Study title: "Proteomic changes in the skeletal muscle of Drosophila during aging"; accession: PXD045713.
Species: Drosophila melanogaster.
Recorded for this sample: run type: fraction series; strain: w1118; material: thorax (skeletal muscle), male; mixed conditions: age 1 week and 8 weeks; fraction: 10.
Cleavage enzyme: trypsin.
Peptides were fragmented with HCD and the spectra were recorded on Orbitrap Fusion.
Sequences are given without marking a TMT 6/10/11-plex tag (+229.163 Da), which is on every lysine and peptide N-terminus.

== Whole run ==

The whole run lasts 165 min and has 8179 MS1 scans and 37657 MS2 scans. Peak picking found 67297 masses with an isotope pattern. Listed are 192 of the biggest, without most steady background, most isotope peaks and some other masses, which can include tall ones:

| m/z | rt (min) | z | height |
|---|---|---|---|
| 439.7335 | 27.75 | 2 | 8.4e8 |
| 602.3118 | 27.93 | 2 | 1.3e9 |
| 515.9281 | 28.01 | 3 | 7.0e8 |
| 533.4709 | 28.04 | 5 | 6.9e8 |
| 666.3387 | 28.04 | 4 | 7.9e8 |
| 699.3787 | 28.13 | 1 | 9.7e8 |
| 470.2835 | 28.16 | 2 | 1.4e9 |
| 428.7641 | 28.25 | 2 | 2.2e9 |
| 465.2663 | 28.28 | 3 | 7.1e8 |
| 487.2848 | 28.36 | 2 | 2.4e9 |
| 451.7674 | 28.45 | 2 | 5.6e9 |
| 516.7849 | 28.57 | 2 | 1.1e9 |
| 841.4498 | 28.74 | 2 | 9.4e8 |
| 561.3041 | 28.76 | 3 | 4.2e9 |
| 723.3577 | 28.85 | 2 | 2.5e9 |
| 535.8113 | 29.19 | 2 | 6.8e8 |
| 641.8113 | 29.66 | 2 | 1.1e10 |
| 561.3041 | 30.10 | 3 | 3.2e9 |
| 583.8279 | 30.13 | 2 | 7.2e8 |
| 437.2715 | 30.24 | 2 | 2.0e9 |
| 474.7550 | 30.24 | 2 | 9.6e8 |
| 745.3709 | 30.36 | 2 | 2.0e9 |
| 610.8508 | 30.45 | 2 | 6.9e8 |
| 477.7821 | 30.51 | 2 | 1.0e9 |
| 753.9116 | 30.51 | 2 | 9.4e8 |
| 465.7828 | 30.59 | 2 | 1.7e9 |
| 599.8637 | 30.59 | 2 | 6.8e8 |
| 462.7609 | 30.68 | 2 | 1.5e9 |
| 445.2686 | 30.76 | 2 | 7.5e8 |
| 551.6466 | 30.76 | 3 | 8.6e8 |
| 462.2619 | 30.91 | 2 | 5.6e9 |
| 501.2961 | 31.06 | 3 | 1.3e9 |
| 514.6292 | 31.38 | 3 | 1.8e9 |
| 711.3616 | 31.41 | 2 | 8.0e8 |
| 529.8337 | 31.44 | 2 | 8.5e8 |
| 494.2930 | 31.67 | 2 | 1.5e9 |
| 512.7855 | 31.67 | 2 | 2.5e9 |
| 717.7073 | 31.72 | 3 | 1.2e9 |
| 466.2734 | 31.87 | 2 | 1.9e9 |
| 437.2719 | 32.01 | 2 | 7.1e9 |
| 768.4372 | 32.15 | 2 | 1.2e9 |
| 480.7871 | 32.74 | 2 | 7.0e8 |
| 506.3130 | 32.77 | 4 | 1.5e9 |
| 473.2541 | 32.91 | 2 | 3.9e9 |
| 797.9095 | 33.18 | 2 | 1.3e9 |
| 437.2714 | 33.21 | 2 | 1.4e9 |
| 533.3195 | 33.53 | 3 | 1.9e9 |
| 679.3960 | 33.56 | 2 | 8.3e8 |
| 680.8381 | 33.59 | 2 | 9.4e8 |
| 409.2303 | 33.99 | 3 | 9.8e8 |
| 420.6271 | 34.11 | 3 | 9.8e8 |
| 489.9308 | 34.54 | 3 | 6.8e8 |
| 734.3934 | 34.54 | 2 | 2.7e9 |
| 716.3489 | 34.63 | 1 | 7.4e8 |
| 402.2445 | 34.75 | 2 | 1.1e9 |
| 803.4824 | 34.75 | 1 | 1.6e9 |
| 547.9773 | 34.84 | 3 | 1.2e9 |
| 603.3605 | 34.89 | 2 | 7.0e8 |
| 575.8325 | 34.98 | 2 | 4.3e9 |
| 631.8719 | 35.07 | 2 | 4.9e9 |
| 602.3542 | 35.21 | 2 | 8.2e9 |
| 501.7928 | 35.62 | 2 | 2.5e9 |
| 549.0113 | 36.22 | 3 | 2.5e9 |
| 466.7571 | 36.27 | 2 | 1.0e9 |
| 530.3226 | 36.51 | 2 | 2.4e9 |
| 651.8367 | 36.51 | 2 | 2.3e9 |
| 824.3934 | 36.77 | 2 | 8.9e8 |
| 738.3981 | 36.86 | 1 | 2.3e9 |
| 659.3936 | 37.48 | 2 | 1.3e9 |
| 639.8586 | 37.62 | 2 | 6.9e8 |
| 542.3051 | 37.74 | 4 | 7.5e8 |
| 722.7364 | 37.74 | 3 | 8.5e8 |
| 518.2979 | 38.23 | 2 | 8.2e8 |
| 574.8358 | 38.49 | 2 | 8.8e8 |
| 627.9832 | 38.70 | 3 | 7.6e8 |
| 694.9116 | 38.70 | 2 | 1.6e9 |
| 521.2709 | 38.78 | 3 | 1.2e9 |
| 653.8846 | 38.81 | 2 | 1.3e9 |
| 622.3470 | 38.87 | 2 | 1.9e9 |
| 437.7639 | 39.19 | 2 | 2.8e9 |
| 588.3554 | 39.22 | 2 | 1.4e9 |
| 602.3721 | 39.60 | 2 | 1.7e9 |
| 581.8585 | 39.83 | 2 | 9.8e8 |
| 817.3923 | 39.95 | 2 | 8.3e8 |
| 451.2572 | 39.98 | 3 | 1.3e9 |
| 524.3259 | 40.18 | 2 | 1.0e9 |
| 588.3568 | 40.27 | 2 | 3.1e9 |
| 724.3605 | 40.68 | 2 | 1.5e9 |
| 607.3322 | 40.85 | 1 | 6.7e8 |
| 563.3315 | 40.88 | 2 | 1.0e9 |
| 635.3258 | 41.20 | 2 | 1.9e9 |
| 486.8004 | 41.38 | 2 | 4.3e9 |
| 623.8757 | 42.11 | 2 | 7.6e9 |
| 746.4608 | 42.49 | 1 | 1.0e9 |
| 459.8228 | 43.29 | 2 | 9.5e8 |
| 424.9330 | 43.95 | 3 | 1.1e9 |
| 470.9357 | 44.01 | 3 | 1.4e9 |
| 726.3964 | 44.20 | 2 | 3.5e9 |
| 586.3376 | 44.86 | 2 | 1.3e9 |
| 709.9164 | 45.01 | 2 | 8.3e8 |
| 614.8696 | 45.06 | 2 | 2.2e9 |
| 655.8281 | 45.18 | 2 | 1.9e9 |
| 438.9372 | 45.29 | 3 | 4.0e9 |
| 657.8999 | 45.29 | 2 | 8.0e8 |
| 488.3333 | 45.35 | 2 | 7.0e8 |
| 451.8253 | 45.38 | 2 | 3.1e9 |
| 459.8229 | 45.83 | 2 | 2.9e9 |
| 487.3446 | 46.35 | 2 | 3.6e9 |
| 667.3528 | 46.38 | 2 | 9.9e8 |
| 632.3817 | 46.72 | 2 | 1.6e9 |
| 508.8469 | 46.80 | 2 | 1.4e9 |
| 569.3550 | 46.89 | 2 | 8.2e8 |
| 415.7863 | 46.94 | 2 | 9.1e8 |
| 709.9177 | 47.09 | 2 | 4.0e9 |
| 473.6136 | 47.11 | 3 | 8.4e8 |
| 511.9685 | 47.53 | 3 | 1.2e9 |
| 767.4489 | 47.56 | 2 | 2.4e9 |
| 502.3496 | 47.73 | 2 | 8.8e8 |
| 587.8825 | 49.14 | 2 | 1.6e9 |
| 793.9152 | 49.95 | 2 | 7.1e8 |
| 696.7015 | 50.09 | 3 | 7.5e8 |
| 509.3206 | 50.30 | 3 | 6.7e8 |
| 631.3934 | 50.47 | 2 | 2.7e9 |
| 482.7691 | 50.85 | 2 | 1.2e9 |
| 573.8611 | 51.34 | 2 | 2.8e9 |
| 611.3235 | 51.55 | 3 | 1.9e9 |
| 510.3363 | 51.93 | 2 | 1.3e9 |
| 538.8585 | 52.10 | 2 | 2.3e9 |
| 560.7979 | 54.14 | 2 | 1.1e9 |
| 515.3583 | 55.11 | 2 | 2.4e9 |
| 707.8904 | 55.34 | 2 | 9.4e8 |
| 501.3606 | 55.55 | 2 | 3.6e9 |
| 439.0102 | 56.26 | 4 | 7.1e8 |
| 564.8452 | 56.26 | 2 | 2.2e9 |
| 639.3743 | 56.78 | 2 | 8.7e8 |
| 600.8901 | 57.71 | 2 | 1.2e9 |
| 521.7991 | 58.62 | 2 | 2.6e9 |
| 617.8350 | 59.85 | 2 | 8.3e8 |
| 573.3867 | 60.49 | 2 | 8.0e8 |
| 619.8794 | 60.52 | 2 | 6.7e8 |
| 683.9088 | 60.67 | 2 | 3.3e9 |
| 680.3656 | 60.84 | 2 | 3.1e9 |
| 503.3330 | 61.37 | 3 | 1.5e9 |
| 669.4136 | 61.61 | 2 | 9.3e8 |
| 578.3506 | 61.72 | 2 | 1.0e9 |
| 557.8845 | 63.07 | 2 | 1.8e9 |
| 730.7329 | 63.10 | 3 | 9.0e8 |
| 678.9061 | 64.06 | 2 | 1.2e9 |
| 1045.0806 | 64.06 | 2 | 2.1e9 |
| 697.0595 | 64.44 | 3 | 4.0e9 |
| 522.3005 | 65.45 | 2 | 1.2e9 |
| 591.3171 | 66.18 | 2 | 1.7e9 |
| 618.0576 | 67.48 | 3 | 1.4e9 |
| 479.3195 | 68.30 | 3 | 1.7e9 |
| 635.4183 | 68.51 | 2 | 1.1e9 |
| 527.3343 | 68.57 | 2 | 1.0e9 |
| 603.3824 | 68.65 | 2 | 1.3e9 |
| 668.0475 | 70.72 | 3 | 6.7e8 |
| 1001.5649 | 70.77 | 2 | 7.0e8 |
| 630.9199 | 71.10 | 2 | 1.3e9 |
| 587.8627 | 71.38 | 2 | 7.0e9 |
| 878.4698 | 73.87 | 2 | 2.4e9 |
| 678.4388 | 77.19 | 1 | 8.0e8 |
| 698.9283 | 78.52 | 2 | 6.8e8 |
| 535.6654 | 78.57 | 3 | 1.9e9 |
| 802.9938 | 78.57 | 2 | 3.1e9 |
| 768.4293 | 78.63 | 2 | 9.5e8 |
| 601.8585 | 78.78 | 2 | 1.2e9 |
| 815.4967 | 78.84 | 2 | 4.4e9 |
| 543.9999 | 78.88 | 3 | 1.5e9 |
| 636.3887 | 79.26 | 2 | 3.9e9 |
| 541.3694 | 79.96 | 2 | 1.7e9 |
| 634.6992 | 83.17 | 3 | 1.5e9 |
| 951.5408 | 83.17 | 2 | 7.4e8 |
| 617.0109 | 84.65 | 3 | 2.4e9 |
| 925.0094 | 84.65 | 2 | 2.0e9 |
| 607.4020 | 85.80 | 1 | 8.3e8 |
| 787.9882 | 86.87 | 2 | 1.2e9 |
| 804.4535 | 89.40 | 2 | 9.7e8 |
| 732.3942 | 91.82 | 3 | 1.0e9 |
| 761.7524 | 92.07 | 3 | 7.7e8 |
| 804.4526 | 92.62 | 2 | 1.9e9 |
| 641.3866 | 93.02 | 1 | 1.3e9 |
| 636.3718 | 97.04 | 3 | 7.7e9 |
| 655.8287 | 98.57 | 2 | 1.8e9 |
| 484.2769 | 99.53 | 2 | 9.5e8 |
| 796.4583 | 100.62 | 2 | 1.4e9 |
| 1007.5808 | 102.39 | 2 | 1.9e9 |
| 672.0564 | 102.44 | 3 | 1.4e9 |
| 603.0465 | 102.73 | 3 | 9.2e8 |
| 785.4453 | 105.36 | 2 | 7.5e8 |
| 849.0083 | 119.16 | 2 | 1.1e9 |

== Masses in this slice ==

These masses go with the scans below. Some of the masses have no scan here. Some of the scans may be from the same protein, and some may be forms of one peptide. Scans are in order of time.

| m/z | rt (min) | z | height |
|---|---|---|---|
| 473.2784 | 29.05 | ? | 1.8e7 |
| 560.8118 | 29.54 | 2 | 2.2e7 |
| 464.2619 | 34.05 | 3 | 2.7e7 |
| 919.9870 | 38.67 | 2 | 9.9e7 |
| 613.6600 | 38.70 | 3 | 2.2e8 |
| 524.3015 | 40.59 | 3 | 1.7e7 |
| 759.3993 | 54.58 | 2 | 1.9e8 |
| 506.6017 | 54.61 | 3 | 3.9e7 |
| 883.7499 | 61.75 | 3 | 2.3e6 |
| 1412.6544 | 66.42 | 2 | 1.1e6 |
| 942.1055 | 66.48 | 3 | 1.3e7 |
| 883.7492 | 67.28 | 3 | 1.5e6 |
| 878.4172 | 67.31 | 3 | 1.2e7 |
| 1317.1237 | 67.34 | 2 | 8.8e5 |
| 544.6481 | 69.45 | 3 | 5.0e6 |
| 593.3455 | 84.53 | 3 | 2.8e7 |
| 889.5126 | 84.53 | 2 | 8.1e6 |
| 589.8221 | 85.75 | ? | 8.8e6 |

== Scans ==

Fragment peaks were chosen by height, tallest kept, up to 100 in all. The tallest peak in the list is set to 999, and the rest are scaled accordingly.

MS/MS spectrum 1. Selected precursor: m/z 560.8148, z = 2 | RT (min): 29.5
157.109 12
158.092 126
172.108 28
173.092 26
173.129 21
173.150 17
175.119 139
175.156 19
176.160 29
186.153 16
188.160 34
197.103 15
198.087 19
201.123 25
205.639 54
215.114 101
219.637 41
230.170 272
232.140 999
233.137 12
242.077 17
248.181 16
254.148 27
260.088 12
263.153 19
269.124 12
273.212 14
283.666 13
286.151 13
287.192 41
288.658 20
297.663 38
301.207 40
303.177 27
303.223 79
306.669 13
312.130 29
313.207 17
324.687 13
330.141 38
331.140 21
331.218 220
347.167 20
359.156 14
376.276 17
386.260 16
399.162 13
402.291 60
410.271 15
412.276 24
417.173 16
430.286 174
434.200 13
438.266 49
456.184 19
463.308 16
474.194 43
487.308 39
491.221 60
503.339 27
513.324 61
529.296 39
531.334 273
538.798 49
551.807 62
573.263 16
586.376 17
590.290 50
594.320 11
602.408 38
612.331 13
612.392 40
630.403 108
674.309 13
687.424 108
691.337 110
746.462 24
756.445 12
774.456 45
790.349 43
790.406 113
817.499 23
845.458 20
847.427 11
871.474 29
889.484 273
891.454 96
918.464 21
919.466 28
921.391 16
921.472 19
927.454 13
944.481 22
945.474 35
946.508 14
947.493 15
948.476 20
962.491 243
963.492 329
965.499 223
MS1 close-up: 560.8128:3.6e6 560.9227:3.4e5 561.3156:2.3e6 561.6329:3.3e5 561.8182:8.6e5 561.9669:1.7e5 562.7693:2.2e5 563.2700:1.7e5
Best candidate: TVTVGSDGR, probability 0.90
Ions assigned: 157.109 [y1-18]; 158.092 [y1-17]; 173.129 [internal VT-28]; 175.119 [y1]; 201.123 [internal VT]; 215.114 [y2-17]; 230.170 [intact tag]; 232.140 [y2]; 242.077 [internal GSD-18]; 260.088 [internal GSD]; 303.223 [a1]; 330.141 [y3-17]; 331.218 [b1]; 347.167 [y3]; 359.156 [internal VGSD]; 402.291 [a2]; 412.276 [b2-18]; 417.173 [y4-17]; 430.286 [b2]; 434.200 [y4]; 474.194 [y5-17]; 491.221 [y5]; 503.339 [a3]; 513.324 [b3-18]; 531.334 [b3]; 551.807 [p-18^2]; 573.263 [y6-17]; 590.290 [y6]; 602.408 [a4]; 612.392 [b4-18]; 630.403 [b4]; 674.309 [y7-17]; 687.424 [b5]; 691.337 [y7]; 746.462 [a6]; 756.445 [b6-18]; 774.456 [b6]; 790.406 [y8]; 871.474 [b7-18]; 889.484 [b7]; 946.508 [b8]

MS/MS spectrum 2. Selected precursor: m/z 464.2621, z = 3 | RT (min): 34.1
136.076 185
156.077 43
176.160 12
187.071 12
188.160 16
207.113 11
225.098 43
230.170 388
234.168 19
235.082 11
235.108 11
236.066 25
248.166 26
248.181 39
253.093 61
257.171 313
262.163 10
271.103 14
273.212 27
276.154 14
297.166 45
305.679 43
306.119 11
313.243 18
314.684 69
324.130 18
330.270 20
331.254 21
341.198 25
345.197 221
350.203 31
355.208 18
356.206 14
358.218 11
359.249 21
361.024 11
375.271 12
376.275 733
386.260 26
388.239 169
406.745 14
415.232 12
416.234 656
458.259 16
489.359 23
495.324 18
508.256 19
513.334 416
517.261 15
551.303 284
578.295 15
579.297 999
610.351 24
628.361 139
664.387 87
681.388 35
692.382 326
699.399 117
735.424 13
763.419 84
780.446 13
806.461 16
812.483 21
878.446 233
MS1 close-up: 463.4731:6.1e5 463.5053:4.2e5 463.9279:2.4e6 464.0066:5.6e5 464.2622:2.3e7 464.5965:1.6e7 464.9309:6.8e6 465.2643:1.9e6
Best candidate: DAYLADHK, probability 0.99
Ions assigned: 136.076 [Imm-Y]; 187.071 [internal AD]; 207.113 [internal AY-28]; 225.098 [internal DH-28]; 230.170 [intact tag]; 235.108 [internal AY]; 253.093 [internal DH]; 257.171 [y2^2]; 305.679 [y3-18^2]; 314.684 [y3^2]; 324.130 [internal ADH]; 341.198 [y4-18^2]; 345.197 [b1]; 350.203 [y4^2]; 359.249 [y1-17]; 376.275 [y1]; 388.239 [a2]; 406.745 [y5^2]; 416.234 [b2]; 458.259 [p-18^3]; 495.324 [y2-18]; 508.256 [b7^2]; 513.334 [y2]; 551.303 [a3]; 579.297 [b3]; 610.351 [y3-18]; 628.361 [y3]; 664.387 [a4]; 681.388 [y4-18]; 692.382 [b4]; 699.399 [y4]; 735.424 [a5]; 763.419 [b5]; 812.483 [y5]; 878.446 [b6]

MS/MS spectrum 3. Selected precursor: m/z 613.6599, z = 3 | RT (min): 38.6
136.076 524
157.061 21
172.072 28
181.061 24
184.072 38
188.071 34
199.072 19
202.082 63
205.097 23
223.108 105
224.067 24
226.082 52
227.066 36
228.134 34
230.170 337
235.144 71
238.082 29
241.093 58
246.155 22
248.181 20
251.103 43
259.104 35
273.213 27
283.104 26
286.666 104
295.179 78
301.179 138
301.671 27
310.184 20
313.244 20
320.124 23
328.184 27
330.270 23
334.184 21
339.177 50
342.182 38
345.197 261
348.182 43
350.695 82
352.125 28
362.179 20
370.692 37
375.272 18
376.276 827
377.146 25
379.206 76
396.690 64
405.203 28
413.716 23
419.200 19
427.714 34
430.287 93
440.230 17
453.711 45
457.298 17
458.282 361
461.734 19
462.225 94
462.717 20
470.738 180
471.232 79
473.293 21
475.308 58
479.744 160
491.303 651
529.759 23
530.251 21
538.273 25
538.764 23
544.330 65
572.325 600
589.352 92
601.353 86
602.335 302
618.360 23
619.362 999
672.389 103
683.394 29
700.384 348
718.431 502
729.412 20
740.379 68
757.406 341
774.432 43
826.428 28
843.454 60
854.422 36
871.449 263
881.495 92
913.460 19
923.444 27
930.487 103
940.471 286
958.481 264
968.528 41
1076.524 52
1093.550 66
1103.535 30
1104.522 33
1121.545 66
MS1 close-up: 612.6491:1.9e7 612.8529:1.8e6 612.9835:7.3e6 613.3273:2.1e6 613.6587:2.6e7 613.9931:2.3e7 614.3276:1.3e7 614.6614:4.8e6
Best candidate: DLNQGNSYVQDK, probability 0.99
Ions assigned: 136.076 [Imm-Y]; 172.072 [internal GN]; 184.072 [internal NS-18]; 202.082 [internal NS]; 223.108 [internal SY-28]; 228.134 [internal LN]; 230.170 [intact tag]; 241.093 [internal GNS-18]; 246.155 [y2^2]; 251.103 [internal SY]; 259.104 [internal GNS]; 301.179 [y3-18^2]; 301.671 [y3-17^2]; 310.184 [y3^2]; 345.197 [b1]; 376.276 [y1]; 430.287 [a2]; 458.282 [b2]; 473.293 [y2-18]; 491.303 [y2]; 544.330 [a3]; 572.325 [b3]; 601.353 [y3-18]; 602.335 [y3-17]; 619.362 [y3]; 672.389 [a4]; 700.384 [b4]; 718.431 [y4]; 729.412 [a5]; 740.379 [b5-17]; 757.406 [b5]; 843.454 [a6]; 854.422 [b6-17]; 871.449 [b6]; 881.495 [y5]; 930.487 [a7]; 940.471 [b7-18]; 958.481 [b7]; 968.528 [y6]; 1093.550 [a8]; 1103.535 [b8-18]; 1104.522 [b8-17]; 1121.545 [b8]

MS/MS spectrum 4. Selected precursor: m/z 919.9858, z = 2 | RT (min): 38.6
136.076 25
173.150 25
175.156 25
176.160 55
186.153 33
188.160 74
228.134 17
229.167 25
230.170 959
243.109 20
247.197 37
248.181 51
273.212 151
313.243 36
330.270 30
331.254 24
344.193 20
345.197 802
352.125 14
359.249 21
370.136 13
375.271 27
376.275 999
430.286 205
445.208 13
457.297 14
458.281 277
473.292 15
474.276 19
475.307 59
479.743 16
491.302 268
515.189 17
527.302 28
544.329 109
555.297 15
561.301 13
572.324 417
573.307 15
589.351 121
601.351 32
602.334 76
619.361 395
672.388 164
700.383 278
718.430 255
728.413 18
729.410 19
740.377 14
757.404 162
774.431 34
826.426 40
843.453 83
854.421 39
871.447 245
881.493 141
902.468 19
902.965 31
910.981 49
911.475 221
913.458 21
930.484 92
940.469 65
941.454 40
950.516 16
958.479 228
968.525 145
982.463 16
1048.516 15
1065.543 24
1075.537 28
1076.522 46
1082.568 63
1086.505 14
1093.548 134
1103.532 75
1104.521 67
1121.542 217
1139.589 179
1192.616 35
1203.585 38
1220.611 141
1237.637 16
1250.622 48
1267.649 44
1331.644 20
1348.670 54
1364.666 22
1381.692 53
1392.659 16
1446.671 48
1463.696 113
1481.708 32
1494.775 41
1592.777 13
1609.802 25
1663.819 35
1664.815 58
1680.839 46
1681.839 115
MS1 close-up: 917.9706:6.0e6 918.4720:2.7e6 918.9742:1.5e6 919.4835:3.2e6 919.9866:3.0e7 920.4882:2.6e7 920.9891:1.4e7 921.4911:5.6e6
The same neutral mass as scan 3, in a different charge state and at about the same time. Shared peaks include scan 3's b7, b8, y1, y2, y3, y4, y5 and y6.
Best candidate: DLNQGNSYVQDK, probability 0.99
Ions assigned: 136.076 [Imm-Y]; 228.134 [internal LN]; 230.170 [intact tag]; 243.109 [internal NQ]; 345.197 [b1]; 359.249 [y1-17]; 376.275 [y1]; 430.286 [a2]; 458.281 [b2]; 473.292 [y2-18]; 474.276 [y2-17]; 491.302 [y2]; 544.329 [a3]; 555.297 [b3-17]; 572.324 [b3]; 601.351 [y3-18]; 602.334 [y3-17]; 619.361 [y3]; 672.388 [a4]; 700.383 [b4]; 718.430 [y4]; 729.410 [a5]; 740.377 [b5-17]; 757.404 [b5]; 843.453 [a6]; 854.421 [b6-17]; 871.447 [b6]; 881.493 [y5]; 910.981 [p-18^2]; 911.475 [p-17^2]; 930.484 [a7]; 940.469 [b7-18]; 941.454 [b7-17]; 950.516 [y6-18]; 958.479 [b7]; 968.525 [y6]; 1065.543 [y7-17]; 1082.568 [y7]; 1093.548 [a8]; 1103.532 [b8-18]; 1104.521 [b8-17]; 1121.542 [b8]; 1139.589 [y8]; 1192.616 [a9]; 1203.585 [b9-17]; 1220.611 [b9]; 1250.622 [y9-17]; 1267.649 [y9]; 1331.644 [b10-17]; 1348.670 [b10]; 1364.666 [y10-17]; 1381.692 [y10]; 1446.671 [b11-17]; 1463.696 [b11]; 1494.775 [y11]

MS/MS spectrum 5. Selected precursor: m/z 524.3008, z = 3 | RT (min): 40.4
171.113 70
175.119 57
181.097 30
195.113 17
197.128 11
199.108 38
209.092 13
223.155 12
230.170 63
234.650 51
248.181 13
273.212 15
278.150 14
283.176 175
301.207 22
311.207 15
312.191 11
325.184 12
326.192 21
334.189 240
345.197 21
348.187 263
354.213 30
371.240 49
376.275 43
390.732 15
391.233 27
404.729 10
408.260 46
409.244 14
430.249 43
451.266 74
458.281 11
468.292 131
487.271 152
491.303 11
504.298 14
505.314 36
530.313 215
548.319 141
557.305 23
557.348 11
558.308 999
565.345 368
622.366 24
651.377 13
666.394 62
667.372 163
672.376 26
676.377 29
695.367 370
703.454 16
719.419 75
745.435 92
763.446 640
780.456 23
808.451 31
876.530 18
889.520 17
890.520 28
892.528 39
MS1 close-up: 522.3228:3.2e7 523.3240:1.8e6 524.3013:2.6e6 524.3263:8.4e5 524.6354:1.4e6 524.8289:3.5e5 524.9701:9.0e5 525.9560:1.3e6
Best candidate: AEGAHIPTPPPVR, probability 0.99
Ions assigned: 171.113 [internal PT-28]; 175.119 [y1]; 181.097 [internal PT-18]; 195.113 [internal PP]; 197.128 [internal PV]; 199.108 [internal PT]; 230.170 [intact tag]; 234.650 [y4^2]; 273.212 [a1]; 283.176 [y5^2]; 301.207 [b1]; 312.191 [internal IPT]; 325.184 [y6-17^2]; 348.187 [b5^2]; 354.213 [y3-17]; 371.240 [y3]; 391.233 [internal PPPV]; 404.729 [b6^2]; 409.244 [internal IPTP]; 430.249 [b2]; 451.266 [y4-17]; 468.292 [y4]; 487.271 [b3]; 530.313 [a4]; 548.319 [y5-17]; 558.308 [b4]; 565.345 [y5]; 666.394 [y6]; 667.372 [a5]; 695.367 [b5]; 745.435 [y7-18]; 763.446 [y7]; 780.456 [a6]; 808.451 [b6]; 876.530 [y8]

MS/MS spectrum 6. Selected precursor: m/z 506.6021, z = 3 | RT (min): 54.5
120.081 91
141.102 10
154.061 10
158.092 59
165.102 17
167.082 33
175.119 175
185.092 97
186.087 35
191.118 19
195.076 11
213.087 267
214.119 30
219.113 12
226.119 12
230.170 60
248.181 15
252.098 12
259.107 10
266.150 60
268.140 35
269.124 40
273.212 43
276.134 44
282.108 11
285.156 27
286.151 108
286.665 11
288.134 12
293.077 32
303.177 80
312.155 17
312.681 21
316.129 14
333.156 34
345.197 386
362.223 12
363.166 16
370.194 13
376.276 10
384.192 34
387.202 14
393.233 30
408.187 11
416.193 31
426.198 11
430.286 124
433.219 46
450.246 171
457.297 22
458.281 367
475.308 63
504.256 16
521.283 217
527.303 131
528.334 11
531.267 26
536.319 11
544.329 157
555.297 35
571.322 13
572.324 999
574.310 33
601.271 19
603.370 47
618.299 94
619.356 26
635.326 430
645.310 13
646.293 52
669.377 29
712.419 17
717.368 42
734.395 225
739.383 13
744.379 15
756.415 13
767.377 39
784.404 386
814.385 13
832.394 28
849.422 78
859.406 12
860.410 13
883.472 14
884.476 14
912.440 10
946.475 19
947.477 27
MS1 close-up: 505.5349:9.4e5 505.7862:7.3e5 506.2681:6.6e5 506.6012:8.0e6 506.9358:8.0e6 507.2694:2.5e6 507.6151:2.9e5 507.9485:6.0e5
Best candidate: DLNPDVNAFQR, probability 0.99
Ions assigned: 120.081 [Imm-F]; 158.092 [y1-17]; 175.119 [y1]; 185.092 [internal PD-28]; 186.087 [internal NA]; 191.118 [internal AF-28]; 213.087 [internal PD]; 214.119 [internal VN]; 219.113 [internal AF]; 230.170 [intact tag]; 276.134 [internal FQ]; 285.156 [internal VNA]; 286.151 [y2-17]; 303.177 [y2]; 312.155 [internal PDV]; 333.156 [internal NAF]; 345.197 [b1]; 426.198 [internal NPDV]; 430.286 [a2]; 433.219 [y3-17]; 450.246 [y3]; 458.281 [b2]; 504.256 [y4-17]; 521.283 [y4]; 544.329 [a3]; 555.297 [b3-17]; 572.324 [b3]; 618.299 [y5-17]; 635.326 [y5]; 669.377 [b4]; 717.368 [y6-17]; 734.395 [y6]; 767.377 [b5-17]; 784.404 [b5]; 832.394 [y7-17]; 849.422 [y7]; 883.472 [b6]; 884.476 [b6 13C]; 946.475 [y8]

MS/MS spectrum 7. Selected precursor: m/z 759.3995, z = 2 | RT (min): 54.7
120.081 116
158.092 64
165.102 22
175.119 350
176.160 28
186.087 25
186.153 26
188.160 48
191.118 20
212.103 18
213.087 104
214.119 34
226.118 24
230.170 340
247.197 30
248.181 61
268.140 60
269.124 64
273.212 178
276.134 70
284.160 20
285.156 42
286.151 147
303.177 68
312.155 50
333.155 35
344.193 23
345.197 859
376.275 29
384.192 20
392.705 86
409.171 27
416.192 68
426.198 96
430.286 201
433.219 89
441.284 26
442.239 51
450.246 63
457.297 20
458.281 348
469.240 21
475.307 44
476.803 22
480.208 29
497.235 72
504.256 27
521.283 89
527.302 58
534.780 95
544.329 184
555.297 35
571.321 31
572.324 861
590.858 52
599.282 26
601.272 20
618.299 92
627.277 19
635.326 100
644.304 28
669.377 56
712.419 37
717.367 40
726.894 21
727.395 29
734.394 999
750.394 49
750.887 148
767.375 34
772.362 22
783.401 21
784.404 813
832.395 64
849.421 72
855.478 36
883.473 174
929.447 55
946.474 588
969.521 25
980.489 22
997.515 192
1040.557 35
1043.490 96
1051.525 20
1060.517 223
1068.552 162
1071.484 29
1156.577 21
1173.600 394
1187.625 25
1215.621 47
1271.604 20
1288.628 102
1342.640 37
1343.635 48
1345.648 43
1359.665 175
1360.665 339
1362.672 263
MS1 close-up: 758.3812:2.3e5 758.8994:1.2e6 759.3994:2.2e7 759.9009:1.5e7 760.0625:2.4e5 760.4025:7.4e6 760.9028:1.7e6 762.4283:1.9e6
Same neutral mass as scan 6, at another charge and at about the same time. Shared peaks include that scan's y1, y2, y3, y4, y5, y6, y7 and y8.
Best candidate: DLNPDVNAFQR, probability 0.99
Ions assigned: 120.081 [Imm-F]; 158.092 [y1-17]; 175.119 [y1]; 186.087 [internal NA]; 212.103 [internal NP]; 213.087 [internal PD]; 214.119 [internal VN]; 230.170 [intact tag]; 276.134 [internal FQ]; 285.156 [internal VNA]; 286.151 [y2-17]; 303.177 [y2]; 312.155 [internal PDV]; 333.155 [internal NAF]; 345.197 [b1]; 426.198 [internal NPDV]; 430.286 [a2]; 433.219 [y3-17]; 450.246 [y3]; 458.281 [b2]; 497.235 [internal PDVNA]; 504.256 [y4-17]; 521.283 [y4]; 544.329 [a3]; 555.297 [b3-17]; 572.324 [b3]; 618.299 [y5-17]; 635.326 [y5]; 644.304 [internal PDVNAF]; 669.377 [b4]; 717.367 [y6-17]; 734.394 [y6]; 750.394 [p-18^2]; 750.887 [p-17^2]; 767.375 [b5-17]; 784.404 [b5]; 832.395 [y7-17]; 849.421 [y7]; 855.478 [a6]; 883.473 [b6]; 929.447 [y8-17]; 946.474 [y8]; 969.521 [a7]; 980.489 [b7-17]; 997.515 [b7]; 1040.557 [a8]; 1043.490 [y9-17]; 1051.525 [b8-17]; 1060.517 [y9]; 1068.552 [b8]; 1156.577 [y10-17]; 1173.600 [y10]; 1187.625 [a9]; 1215.621 [b9]

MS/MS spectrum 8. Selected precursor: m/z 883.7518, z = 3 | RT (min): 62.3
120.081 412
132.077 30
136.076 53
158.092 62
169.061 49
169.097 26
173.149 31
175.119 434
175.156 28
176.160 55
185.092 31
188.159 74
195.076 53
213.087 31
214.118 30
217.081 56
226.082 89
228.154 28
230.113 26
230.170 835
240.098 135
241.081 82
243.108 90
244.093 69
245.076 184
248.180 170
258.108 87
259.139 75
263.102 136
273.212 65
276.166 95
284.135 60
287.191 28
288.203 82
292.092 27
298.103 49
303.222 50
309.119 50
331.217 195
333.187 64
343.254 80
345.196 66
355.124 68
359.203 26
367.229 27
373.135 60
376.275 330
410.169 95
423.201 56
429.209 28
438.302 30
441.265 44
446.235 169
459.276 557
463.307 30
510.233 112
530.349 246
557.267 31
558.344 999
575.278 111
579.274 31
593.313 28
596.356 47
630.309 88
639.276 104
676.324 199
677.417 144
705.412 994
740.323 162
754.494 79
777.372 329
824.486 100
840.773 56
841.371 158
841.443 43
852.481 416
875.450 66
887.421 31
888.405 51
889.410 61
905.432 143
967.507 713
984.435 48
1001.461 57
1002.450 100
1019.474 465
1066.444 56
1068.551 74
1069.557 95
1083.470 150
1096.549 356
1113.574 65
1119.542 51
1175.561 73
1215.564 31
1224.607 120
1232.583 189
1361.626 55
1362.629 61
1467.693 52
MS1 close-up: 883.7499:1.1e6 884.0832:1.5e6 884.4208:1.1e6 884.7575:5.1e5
Best candidate: TQVFFDEQEGGVNQTTESM[Oxidation]TR, probability 0.99
Ions assigned: 120.081 [Imm-F]; 158.092 [y1-17]; 175.119 [y1]; 214.118 [internal VN]; 217.081 [internal ES]; 226.082 [internal EGG-18]; 230.113 [internal QT]; 230.170 [intact tag]; 240.098 [internal EQ-18]; 243.108 [internal NQ]; 244.093 [internal EGG]; 245.076 [internal DE]; 258.108 [internal EQ]; 259.139 [y2-17]; 263.102 [internal FD]; 276.166 [y2]; 303.222 [a1]; 331.217 [b1]; 355.124 [internal DEQ-18]; 359.203 [y3-64]; 373.135 [internal DEQ]; 410.169 [internal FFD]; 423.201 [y3]; 441.265 [b2-18]; 446.235 [y4-64]; 459.276 [b2]; 510.233 [y4]; 530.349 [a3]; 558.344 [b3]; 575.278 [y5-64]; 639.276 [y5]; 676.324 [y6-64]; 677.417 [a4]; 705.412 [b4]; 740.323 [y6]; 777.372 [y7-64]; 824.486 [a5]; 841.371 [y7]; 852.481 [b5]; 905.432 [y8-64]; 967.507 [b6]; 1019.474 [y9-64]; 1066.444 [y9-17]; 1068.551 [a7]; 1069.557 [a7 13C]; 1083.470 [y9]; 1096.549 [b7]; 1175.561 [y11-64]; 1224.607 [b8]; 1232.583 [y12-64]; 1361.626 [y13-64]; 1362.629 [y13-64 13C]; 1467.693 [b11]

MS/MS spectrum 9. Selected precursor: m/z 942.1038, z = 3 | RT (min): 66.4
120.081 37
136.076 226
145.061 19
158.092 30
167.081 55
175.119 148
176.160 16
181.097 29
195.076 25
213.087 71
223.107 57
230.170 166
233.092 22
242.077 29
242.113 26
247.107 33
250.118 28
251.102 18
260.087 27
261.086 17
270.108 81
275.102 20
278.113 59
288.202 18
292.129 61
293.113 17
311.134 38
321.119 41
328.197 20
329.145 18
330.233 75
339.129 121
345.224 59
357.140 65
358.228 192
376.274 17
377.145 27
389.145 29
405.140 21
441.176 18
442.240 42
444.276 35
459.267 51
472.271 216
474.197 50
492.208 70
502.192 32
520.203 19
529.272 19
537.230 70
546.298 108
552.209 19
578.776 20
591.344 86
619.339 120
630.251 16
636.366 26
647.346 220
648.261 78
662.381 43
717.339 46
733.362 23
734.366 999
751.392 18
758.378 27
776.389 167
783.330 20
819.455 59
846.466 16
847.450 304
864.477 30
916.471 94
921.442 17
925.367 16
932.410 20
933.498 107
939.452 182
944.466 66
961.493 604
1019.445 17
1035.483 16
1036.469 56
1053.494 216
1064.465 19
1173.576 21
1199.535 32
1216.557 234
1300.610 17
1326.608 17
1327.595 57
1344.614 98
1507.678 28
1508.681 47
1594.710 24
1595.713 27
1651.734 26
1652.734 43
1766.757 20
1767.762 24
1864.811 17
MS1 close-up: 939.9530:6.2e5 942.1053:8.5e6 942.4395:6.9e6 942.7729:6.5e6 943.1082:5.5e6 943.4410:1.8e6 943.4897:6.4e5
Best candidate: QNFDLNPDGSYQYNYETSNGIR, probability 0.99
Ions assigned: 120.081 [Imm-F]; 136.076 [Imm-Y]; 145.061 [internal GS]; 158.092 [y1-17]; 175.119 [y1]; 213.087 [internal PD]; 223.107 [internal SY-28]; 230.170 [intact tag]; 233.092 [internal SY-18]; 242.077 [internal DGS-18]; 250.118 [internal YN-28]; 251.102 [internal SY]; 260.087 [internal DGS]; 270.108 [internal PDG]; 275.102 [internal YE-18]; 278.113 [internal YN]; 288.202 [y2]; 292.129 [internal YQ]; 293.113 [internal YE]; 328.197 [y3-17]; 330.233 [a1]; 345.224 [y3]; 357.140 [internal PDGS]; 358.228 [b1]; 377.145 [internal NFD]; 441.176 [internal YNY]; 442.240 [y4-17]; 444.276 [a2]; 459.267 [y4]; 472.271 [b2]; 520.203 [internal PDGSY]; 529.272 [y5-17]; 546.298 [y5]; 591.344 [a3]; 619.339 [b3]; 647.346 [y6]; 648.261 [internal PDGSYQ]; 717.339 [b4-17]; 734.366 [b4]; 758.378 [y7-18]; 776.389 [y7]; 819.455 [a5]; 847.450 [b5]; 921.442 [y8-18]; 932.410 [y16^2]; 933.498 [a6]; 939.452 [y8]; 944.466 [b6-17]; 961.493 [b6]; 1035.483 [y9-18]; 1036.469 [y9-17]; 1053.494 [y9]; 1173.576 [b8]; 1199.535 [y10-17]; 1216.557 [y10]; 1300.610 [b10-17]; 1326.608 [y11-18]; 1327.595 [y11-17]; 1344.614 [y11]; 1507.678 [y12]; 1508.681 [y12 13C]; 1594.710 [y13]; 1595.713 [y13 13C]; 1651.734 [y14]; 1652.734 [y14 13C]; 1766.757 [y15]; 1767.762 [y15 13C]

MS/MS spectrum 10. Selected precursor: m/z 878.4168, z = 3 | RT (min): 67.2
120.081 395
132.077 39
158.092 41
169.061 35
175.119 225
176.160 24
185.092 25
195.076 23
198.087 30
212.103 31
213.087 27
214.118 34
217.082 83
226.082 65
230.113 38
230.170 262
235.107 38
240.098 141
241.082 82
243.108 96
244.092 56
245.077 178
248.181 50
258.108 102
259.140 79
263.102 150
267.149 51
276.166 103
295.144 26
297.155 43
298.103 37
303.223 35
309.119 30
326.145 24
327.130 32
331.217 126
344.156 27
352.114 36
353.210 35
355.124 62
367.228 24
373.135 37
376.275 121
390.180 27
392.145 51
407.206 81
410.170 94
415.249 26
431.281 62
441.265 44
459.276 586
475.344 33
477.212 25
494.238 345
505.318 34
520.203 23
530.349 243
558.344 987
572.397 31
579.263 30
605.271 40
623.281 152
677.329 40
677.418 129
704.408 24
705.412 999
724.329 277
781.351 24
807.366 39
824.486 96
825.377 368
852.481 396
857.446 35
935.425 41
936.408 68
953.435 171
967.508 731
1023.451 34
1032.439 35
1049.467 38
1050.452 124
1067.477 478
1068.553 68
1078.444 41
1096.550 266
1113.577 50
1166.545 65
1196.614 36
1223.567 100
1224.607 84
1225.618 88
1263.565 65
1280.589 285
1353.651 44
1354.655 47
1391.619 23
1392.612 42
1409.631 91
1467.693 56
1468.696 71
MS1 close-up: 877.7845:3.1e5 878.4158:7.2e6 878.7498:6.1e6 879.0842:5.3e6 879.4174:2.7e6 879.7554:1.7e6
Relative to scan 8, the neutral mass is about 16.01 Da lighter. The peaks in common include that scan's b4, b5, b6, b7, b8, b11, y1 and y2. Shifted by that mass: scan 8's y3 to 407.206, y4 to 494.238, y5 to 623.281, y6 to 724.329, y7 to 825.377.
Best candidate: TQVFFDEQEGGVNQTTESMTR, probability 0.99
Ions assigned: 120.081 [Imm-F]; 158.092 [y1-17]; 175.119 [y1]; 212.103 [internal QT-18]; 214.118 [internal VN]; 217.082 [internal ES]; 226.082 [internal EGG-18]; 230.113 [internal QT]; 230.170 [intact tag]; 235.107 [internal FD-28]; 240.098 [internal EQ-18]; 243.108 [internal NQ]; 244.092 [internal EGG]; 245.077 [internal DE]; 258.108 [internal EQ]; 259.140 [y2-17]; 263.102 [internal FD]; 267.149 [internal FF-28]; 276.166 [y2]; 295.144 [internal FF]; 303.223 [a1]; 326.145 [internal NQT-18]; 331.217 [b1]; 344.156 [internal NQT]; 355.124 [internal DEQ-18]; 373.135 [internal DEQ]; 390.180 [y3-17]; 392.145 [internal FDE]; 407.206 [y3]; 410.170 [internal FFD]; 431.281 [a2]; 441.265 [b2-18]; 459.276 [b2]; 494.238 [y4]; 520.203 [internal FDEQ]; 530.349 [a3]; 558.344 [b3]; 605.271 [y5-18]; 623.281 [y5]; 677.418 [a4]; 705.412 [b4]; 724.329 [y6]; 807.366 [y7-18]; 824.486 [a5]; 825.377 [y7]; 852.481 [b5]; 935.425 [y8-18]; 936.408 [y8-17]; 953.435 [y8]; 967.508 [b6]; 1049.467 [y9-18]; 1050.452 [y9-17]; 1067.477 [y9]; 1068.553 [a7]; 1096.550 [b7]; 1166.545 [y10]; 1196.614 [a8]; 1223.567 [y11]; 1224.607 [b8]; 1225.618 [b8 13C]; 1263.565 [y12-17]; 1280.589 [y12]; 1353.651 [b9]; 1354.655 [b9 13C]; 1391.619 [y13-18]; 1392.612 [y13-17]; 1409.631 [y13]; 1467.693 [b11]; 1468.696 [b11 13C]

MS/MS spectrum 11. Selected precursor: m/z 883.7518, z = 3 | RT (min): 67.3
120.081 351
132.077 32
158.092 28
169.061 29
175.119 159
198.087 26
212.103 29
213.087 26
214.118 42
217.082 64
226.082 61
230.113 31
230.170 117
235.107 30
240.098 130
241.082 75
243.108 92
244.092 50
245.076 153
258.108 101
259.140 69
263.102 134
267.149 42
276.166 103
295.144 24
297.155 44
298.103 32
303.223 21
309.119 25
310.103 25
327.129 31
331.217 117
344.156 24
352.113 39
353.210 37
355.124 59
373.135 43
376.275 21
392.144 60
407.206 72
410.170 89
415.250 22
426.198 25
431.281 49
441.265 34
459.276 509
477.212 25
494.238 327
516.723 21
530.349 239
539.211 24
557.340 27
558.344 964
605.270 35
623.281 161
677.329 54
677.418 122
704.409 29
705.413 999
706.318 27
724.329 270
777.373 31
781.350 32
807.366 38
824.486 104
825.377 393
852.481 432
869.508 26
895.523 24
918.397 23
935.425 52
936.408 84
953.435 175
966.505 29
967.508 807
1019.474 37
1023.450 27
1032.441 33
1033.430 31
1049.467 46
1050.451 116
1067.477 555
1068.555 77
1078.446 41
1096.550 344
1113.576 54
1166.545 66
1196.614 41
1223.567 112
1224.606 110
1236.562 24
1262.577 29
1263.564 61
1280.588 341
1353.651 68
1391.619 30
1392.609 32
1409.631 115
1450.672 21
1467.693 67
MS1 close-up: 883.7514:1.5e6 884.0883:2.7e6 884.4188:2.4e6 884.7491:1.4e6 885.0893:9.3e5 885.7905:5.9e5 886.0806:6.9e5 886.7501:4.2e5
Same precursor as scan 8, but 5 min later. The peaks in common include scan 8's b4, b5, b6, b7, b8, b11, y1 and y2.
Best candidate: TQVFFDEQEGGVNQTTESM[Oxidation]TR, probability 0.99
Ions assigned: 120.081 [Imm-F]; 158.092 [y1-17]; 175.119 [y1]; 212.103 [y3^2]; 214.118 [internal VN]; 217.082 [internal ES]; 226.082 [internal EGG-18]; 230.113 [internal QT]; 230.170 [intact tag]; 235.107 [internal FD-28]; 240.098 [internal EQ-18]; 243.108 [internal NQ]; 244.092 [internal EGG]; 245.076 [internal DE]; 258.108 [internal EQ]; 259.140 [y2-17]; 263.102 [internal FD]; 267.149 [internal FF-28]; 276.166 [y2]; 295.144 [internal FF]; 303.223 [a1]; 331.217 [b1]; 344.156 [internal NQT]; 355.124 [internal DEQ-18]; 373.135 [internal DEQ]; 392.144 [internal FDE]; 410.170 [internal FFD]; 431.281 [a2]; 441.265 [b2-18]; 459.276 [b2]; 530.349 [a3]; 539.211 [internal FFDE]; 558.344 [b3]; 677.418 [a4]; 705.413 [b4]; 777.373 [y7-64]; 824.486 [a5]; 852.481 [b5]; 967.508 [b6]; 1019.474 [y9-64]; 1068.555 [a7]; 1096.550 [b7]; 1196.614 [a8]; 1224.606 [b8]; 1353.651 [b9]; 1450.672 [b11-17]; 1467.693 [b11]

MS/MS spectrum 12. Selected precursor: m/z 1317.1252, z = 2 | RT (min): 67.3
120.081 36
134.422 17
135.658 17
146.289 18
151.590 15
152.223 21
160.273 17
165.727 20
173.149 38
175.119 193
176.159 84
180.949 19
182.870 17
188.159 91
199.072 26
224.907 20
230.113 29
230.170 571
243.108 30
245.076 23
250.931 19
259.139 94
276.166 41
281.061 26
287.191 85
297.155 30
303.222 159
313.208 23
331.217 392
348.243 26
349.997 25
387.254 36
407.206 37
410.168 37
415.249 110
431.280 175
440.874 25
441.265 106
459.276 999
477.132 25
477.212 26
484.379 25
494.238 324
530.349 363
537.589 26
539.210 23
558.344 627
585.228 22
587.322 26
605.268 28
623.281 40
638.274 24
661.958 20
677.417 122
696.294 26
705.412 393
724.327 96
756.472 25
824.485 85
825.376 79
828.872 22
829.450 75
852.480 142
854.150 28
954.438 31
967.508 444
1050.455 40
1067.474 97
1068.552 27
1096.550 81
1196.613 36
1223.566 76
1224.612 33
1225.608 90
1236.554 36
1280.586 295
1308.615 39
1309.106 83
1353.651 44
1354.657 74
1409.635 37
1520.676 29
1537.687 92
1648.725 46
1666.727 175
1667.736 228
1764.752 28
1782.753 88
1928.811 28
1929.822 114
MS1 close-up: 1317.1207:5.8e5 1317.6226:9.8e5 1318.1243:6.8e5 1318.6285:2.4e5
Same neutral mass as scan 10, at another charge and at about the same time. The peaks in common include that scan's y4, y5, y6, y7, y9, y11, y12 and y13.
Best candidate: TQVFFDEQEGGVNQTTESMTR, probability 0.99
Ions assigned: 120.081 [Imm-F]; 175.119 [y1]; 230.113 [internal QT]; 230.170 [intact tag]; 243.108 [internal NQ]; 245.076 [internal DE]; 259.139 [y2-17]; 276.166 [y2]; 303.222 [a1]; 331.217 [b1]; 407.206 [y3]; 410.168 [internal FFD]; 431.280 [a2]; 441.265 [b2-18]; 459.276 [b2]; 477.212 [y4-17]; 494.238 [y4]; 530.349 [a3]; 539.210 [internal FFDE]; 558.344 [b3]; 605.268 [y5-18]; 623.281 [y5]; 677.417 [a4]; 705.412 [b4]; 724.327 [y6]; 824.485 [a5]; 825.376 [y7]; 852.480 [b5]; 967.508 [b6]; 1050.455 [y9-17]; 1067.474 [y9]; 1068.552 [a7]; 1096.550 [b7]; 1196.613 [a8]; 1223.566 [y11]; 1224.612 [b8]; 1280.586 [y12]; 1308.615 [p-17^2]; 1309.106 [p-17^2 13C]; 1353.651 [b9]; 1409.635 [y13]; 1537.687 [y14]; 1648.725 [y15-18]; 1666.727 [y15]; 1667.736 [y15 13C]; 1928.811 [y17]

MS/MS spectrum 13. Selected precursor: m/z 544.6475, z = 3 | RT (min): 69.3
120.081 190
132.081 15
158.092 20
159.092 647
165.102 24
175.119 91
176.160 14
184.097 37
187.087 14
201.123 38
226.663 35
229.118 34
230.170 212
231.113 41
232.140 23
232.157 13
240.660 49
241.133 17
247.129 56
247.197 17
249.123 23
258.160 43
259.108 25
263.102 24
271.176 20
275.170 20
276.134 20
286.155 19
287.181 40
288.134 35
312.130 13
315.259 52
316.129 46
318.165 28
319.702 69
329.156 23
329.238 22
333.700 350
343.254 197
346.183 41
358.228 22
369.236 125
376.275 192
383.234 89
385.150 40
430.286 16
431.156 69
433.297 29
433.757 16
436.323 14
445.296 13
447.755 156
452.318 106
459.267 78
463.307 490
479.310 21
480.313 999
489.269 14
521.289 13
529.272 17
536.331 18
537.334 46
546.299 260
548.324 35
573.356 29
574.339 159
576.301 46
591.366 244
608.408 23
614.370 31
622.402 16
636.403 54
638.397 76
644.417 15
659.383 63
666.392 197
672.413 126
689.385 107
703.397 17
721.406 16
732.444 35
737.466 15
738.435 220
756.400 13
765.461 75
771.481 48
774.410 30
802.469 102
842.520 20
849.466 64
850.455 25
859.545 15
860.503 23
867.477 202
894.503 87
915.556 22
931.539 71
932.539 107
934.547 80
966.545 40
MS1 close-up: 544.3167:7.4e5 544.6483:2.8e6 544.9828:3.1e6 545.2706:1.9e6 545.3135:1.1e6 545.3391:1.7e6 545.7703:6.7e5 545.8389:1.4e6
Best candidate: LHWVEFQSK, probability 0.99
Ions assigned: 120.081 [Imm-F]; 159.092 [Imm-W]; 201.123 [internal VE-28]; 229.118 [internal VE]; 230.170 [intact tag]; 232.157 [y2^2]; 240.660 [b2^2]; 258.160 [internal WV-28]; 276.134 [internal FQ]; 286.155 [internal WV]; 287.181 [y3-18^2]; 315.259 [a1]; 333.700 [b3^2]; 343.254 [b1]; 376.275 [y1]; 383.234 [b4^2]; 445.296 [y2-18]; 447.755 [b5^2]; 452.318 [a2]; 463.307 [y2]; 480.313 [b2]; 521.289 [b6^2]; 573.356 [y3-18]; 574.339 [y3-17]; 591.366 [y3]; 638.397 [a3]; 666.392 [b3]; 721.406 [y4-17]; 737.466 [a4]; 738.435 [y4]; 765.461 [b4]; 849.466 [y5-18]; 850.455 [y5-17]; 867.477 [y5]; 894.503 [b5]; 966.545 [y6]

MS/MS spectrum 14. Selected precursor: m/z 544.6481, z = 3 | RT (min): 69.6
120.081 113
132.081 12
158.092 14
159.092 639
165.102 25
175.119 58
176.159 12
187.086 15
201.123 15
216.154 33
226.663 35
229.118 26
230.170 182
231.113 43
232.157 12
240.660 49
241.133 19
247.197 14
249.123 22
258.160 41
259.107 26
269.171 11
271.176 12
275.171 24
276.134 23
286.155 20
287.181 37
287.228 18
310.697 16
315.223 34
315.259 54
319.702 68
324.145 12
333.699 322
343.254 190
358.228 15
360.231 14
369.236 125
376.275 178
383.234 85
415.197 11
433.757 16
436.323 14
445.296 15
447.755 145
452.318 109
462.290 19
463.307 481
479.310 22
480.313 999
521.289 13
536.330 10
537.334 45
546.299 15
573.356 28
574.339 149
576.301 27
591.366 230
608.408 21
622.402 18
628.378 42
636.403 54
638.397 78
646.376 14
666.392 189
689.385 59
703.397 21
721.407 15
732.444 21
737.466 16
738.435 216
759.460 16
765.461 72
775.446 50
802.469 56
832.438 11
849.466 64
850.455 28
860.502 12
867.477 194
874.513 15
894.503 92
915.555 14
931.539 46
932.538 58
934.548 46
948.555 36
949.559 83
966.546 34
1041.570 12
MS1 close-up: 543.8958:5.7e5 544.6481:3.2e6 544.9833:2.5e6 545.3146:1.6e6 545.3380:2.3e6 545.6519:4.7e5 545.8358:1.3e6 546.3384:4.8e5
The same precursor as scan 13 and at about the same time. Recurring here: scan 13's b6^2, y1, y2, y2^2, y3, y4, y5 and y6.
Best candidate: LHWVEFQSK, probability 0.99
Ions assigned: 120.081 [Imm-F]; 159.092 [Imm-W]; 201.123 [internal VE-28]; 229.118 [internal VE]; 230.170 [intact tag]; 232.157 [y2^2]; 240.660 [b2^2]; 258.160 [internal WV-28]; 276.134 [internal FQ]; 286.155 [internal WV]; 287.181 [y3-18^2]; 315.259 [a1]; 324.145 [internal HW]; 333.699 [b3^2]; 343.254 [b1]; 376.275 [y1]; 383.234 [b4^2]; 415.197 [internal WVE]; 445.296 [y2-18]; 447.755 [b5^2]; 452.318 [a2]; 463.307 [y2]; 480.313 [b2]; 521.289 [b6^2]; 573.356 [y3-18]; 574.339 [y3-17]; 591.366 [y3]; 638.397 [a3]; 666.392 [b3]; 721.407 [y4-17]; 737.466 [a4]; 738.435 [y4]; 765.461 [b4]; 849.466 [y5-18]; 850.455 [y5-17]; 867.477 [y5]; 894.503 [b5]; 966.546 [y6]; 1041.570 [b6]

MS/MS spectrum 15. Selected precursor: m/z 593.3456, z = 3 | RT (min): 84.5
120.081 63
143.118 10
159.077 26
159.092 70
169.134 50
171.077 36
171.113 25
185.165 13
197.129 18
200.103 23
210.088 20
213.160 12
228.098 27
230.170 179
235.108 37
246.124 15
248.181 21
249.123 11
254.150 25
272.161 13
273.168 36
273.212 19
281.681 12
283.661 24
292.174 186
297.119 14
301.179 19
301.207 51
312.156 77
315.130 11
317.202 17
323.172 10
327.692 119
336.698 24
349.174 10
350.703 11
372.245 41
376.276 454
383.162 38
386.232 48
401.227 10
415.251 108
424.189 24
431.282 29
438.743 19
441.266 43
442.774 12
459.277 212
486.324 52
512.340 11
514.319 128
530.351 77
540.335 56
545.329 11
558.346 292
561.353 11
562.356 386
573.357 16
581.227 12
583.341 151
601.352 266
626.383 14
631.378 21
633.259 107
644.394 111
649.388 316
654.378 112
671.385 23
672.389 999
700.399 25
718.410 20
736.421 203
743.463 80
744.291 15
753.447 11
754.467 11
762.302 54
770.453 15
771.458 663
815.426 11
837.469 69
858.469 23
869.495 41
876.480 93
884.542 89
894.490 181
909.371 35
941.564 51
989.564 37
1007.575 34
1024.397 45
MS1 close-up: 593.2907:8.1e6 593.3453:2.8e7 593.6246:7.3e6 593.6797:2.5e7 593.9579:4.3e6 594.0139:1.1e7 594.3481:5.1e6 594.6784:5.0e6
Best candidate: ANVSAVLGTSSWK, probability 0.99
Ions assigned: 143.118 [internal AV-28]; 159.077 [internal SA]; 159.092 [Imm-W]; 171.113 [internal AV]; 185.165 [internal VL-28]; 213.160 [internal VL]; 230.170 [intact tag]; 254.150 [internal LGT-18]; 272.161 [internal LGT]; 273.168 [y2-17^2]; 273.212 [a1]; 281.681 [y2^2]; 301.207 [b1]; 376.276 [y1]; 415.251 [b2]; 438.743 [y6-18^2]; 486.324 [a3]; 514.319 [b3]; 545.329 [y2-17]; 562.356 [y2]; 573.357 [a4]; 583.341 [b4-18]; 601.352 [b4]; 631.378 [y3-18]; 644.394 [a5]; 649.388 [y3]; 654.378 [b5-18]; 672.389 [b5]; 718.410 [y4-18]; 736.421 [y4]; 743.463 [a6]; 753.447 [b6-18]; 771.458 [b6]; 837.469 [y5]; 876.480 [y6-18]; 884.542 [b7]; 894.490 [y6]; 941.564 [b8]; 989.564 [y7-18]; 1007.575 [y7]

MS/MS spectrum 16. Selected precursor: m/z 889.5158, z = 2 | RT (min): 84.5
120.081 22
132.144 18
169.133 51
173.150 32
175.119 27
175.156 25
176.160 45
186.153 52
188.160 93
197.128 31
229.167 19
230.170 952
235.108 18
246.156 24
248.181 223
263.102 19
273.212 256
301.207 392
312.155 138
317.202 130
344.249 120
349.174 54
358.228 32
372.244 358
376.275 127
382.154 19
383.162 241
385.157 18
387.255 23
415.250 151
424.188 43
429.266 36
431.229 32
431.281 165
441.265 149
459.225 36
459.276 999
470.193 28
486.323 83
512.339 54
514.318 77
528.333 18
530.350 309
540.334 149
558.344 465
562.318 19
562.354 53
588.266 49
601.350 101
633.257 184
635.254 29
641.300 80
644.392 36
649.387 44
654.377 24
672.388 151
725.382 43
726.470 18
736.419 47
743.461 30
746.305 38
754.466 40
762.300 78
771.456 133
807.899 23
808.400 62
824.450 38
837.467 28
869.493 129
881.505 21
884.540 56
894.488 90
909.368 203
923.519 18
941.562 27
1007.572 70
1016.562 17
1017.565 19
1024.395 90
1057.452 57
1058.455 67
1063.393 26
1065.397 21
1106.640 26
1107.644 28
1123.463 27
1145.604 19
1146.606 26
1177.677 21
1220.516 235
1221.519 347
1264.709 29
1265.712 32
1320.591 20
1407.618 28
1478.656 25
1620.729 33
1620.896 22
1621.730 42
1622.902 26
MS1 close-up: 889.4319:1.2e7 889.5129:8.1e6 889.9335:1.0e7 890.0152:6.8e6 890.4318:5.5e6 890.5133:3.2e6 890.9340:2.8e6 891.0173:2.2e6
Same neutral mass as scan 15, in a different charge state and at about the same time. Shared peaks include that scan's b8, y1, y2, y3, y4, y5, y6 and y7.
Best candidate: ANVSAVLGTSSWK, probability 0.99
Ions assigned: 230.170 [intact tag]; 273.212 [a1]; 301.207 [b1]; 376.275 [y1]; 387.255 [a2]; 415.250 [b2]; 486.323 [a3]; 514.318 [b3]; 562.354 [y2]; 601.350 [b4]; 644.392 [a5]; 649.387 [y3]; 654.377 [b5-18]; 672.388 [b5]; 736.419 [y4]; 743.461 [a6]; 771.456 [b6]; 837.467 [y5]; 884.540 [b7]; 894.488 [y6]; 941.562 [b8]; 1007.572 [y7]; 1106.640 [y8]; 1107.644 [y8 13C]; 1177.677 [y9]; 1264.709 [y10]; 1265.712 [y10 13C]

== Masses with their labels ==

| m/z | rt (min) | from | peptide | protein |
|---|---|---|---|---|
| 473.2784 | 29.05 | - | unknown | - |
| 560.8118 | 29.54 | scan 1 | TVTVGSDGR | Amy-d (or a close relative) |
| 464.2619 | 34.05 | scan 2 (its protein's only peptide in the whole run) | DAYLADHK | Ac76E (rests on one peptide) |
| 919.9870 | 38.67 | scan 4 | DLNQGNSYVQDK | Amy-d (or a close relative) |
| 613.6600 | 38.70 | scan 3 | DLNQGNSYVQDK | Amy-d (or a close relative) |
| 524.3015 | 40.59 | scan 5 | AEGAHIPTPPPVR | IP05065p (Q29QJ2) |
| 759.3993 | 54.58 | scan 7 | DLNPDVNAFQR | Vha100-1 |
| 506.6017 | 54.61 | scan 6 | DLNPDVNAFQR | Vha100-1 |
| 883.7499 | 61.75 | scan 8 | TQVFFDEQEGGVNQTTESM[Oxidation]TR | Vha100-1 |
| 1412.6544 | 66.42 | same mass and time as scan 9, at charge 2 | QNFDLNPDGSYQYNYETSNGIR | IP05065p (Q29QJ2) |
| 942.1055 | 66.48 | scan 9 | QNFDLNPDGSYQYNYETSNGIR | IP05065p (Q29QJ2) |
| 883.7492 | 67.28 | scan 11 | TQVFFDEQEGGVNQTTESM[Oxidation]TR | Vha100-1 |
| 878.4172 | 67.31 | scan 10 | TQVFFDEQEGGVNQTTESMTR | Vha100-1 |
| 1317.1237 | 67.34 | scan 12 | TQVFFDEQEGGVNQTTESMTR | Vha100-1 |
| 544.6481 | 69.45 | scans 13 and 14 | LHWVEFQSK | Vha100-1 |
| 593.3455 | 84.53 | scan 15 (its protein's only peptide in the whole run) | ANVSAVLGTSSWK | Calx (rests on one peptide) |
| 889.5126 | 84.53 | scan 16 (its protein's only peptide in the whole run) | ANVSAVLGTSSWK | Calx (rests on one peptide) |
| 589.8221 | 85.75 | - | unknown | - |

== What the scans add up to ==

- Scans 1, 3 and 4: 2 peptides of Alpha-amylase B (Amy-d, P81641). These scans cover residues 174-185 and 464-472 of its 494 residues. Each could also come from a close relative.
- Scans 5 and 9: 2 peptides of IP05065p (Q29QJ2). These scans cover residues 61-82 and 128-140 of its 150 residues.
- Scans 6, 7, 8, 10, 11, 12, 13 and 14: 3 peptides of V-type proton ATPase subunit a (Vha100-1, Q6NLA3). These scans cover residues 39-49, 135-155 and 817-825 of its 852 residues.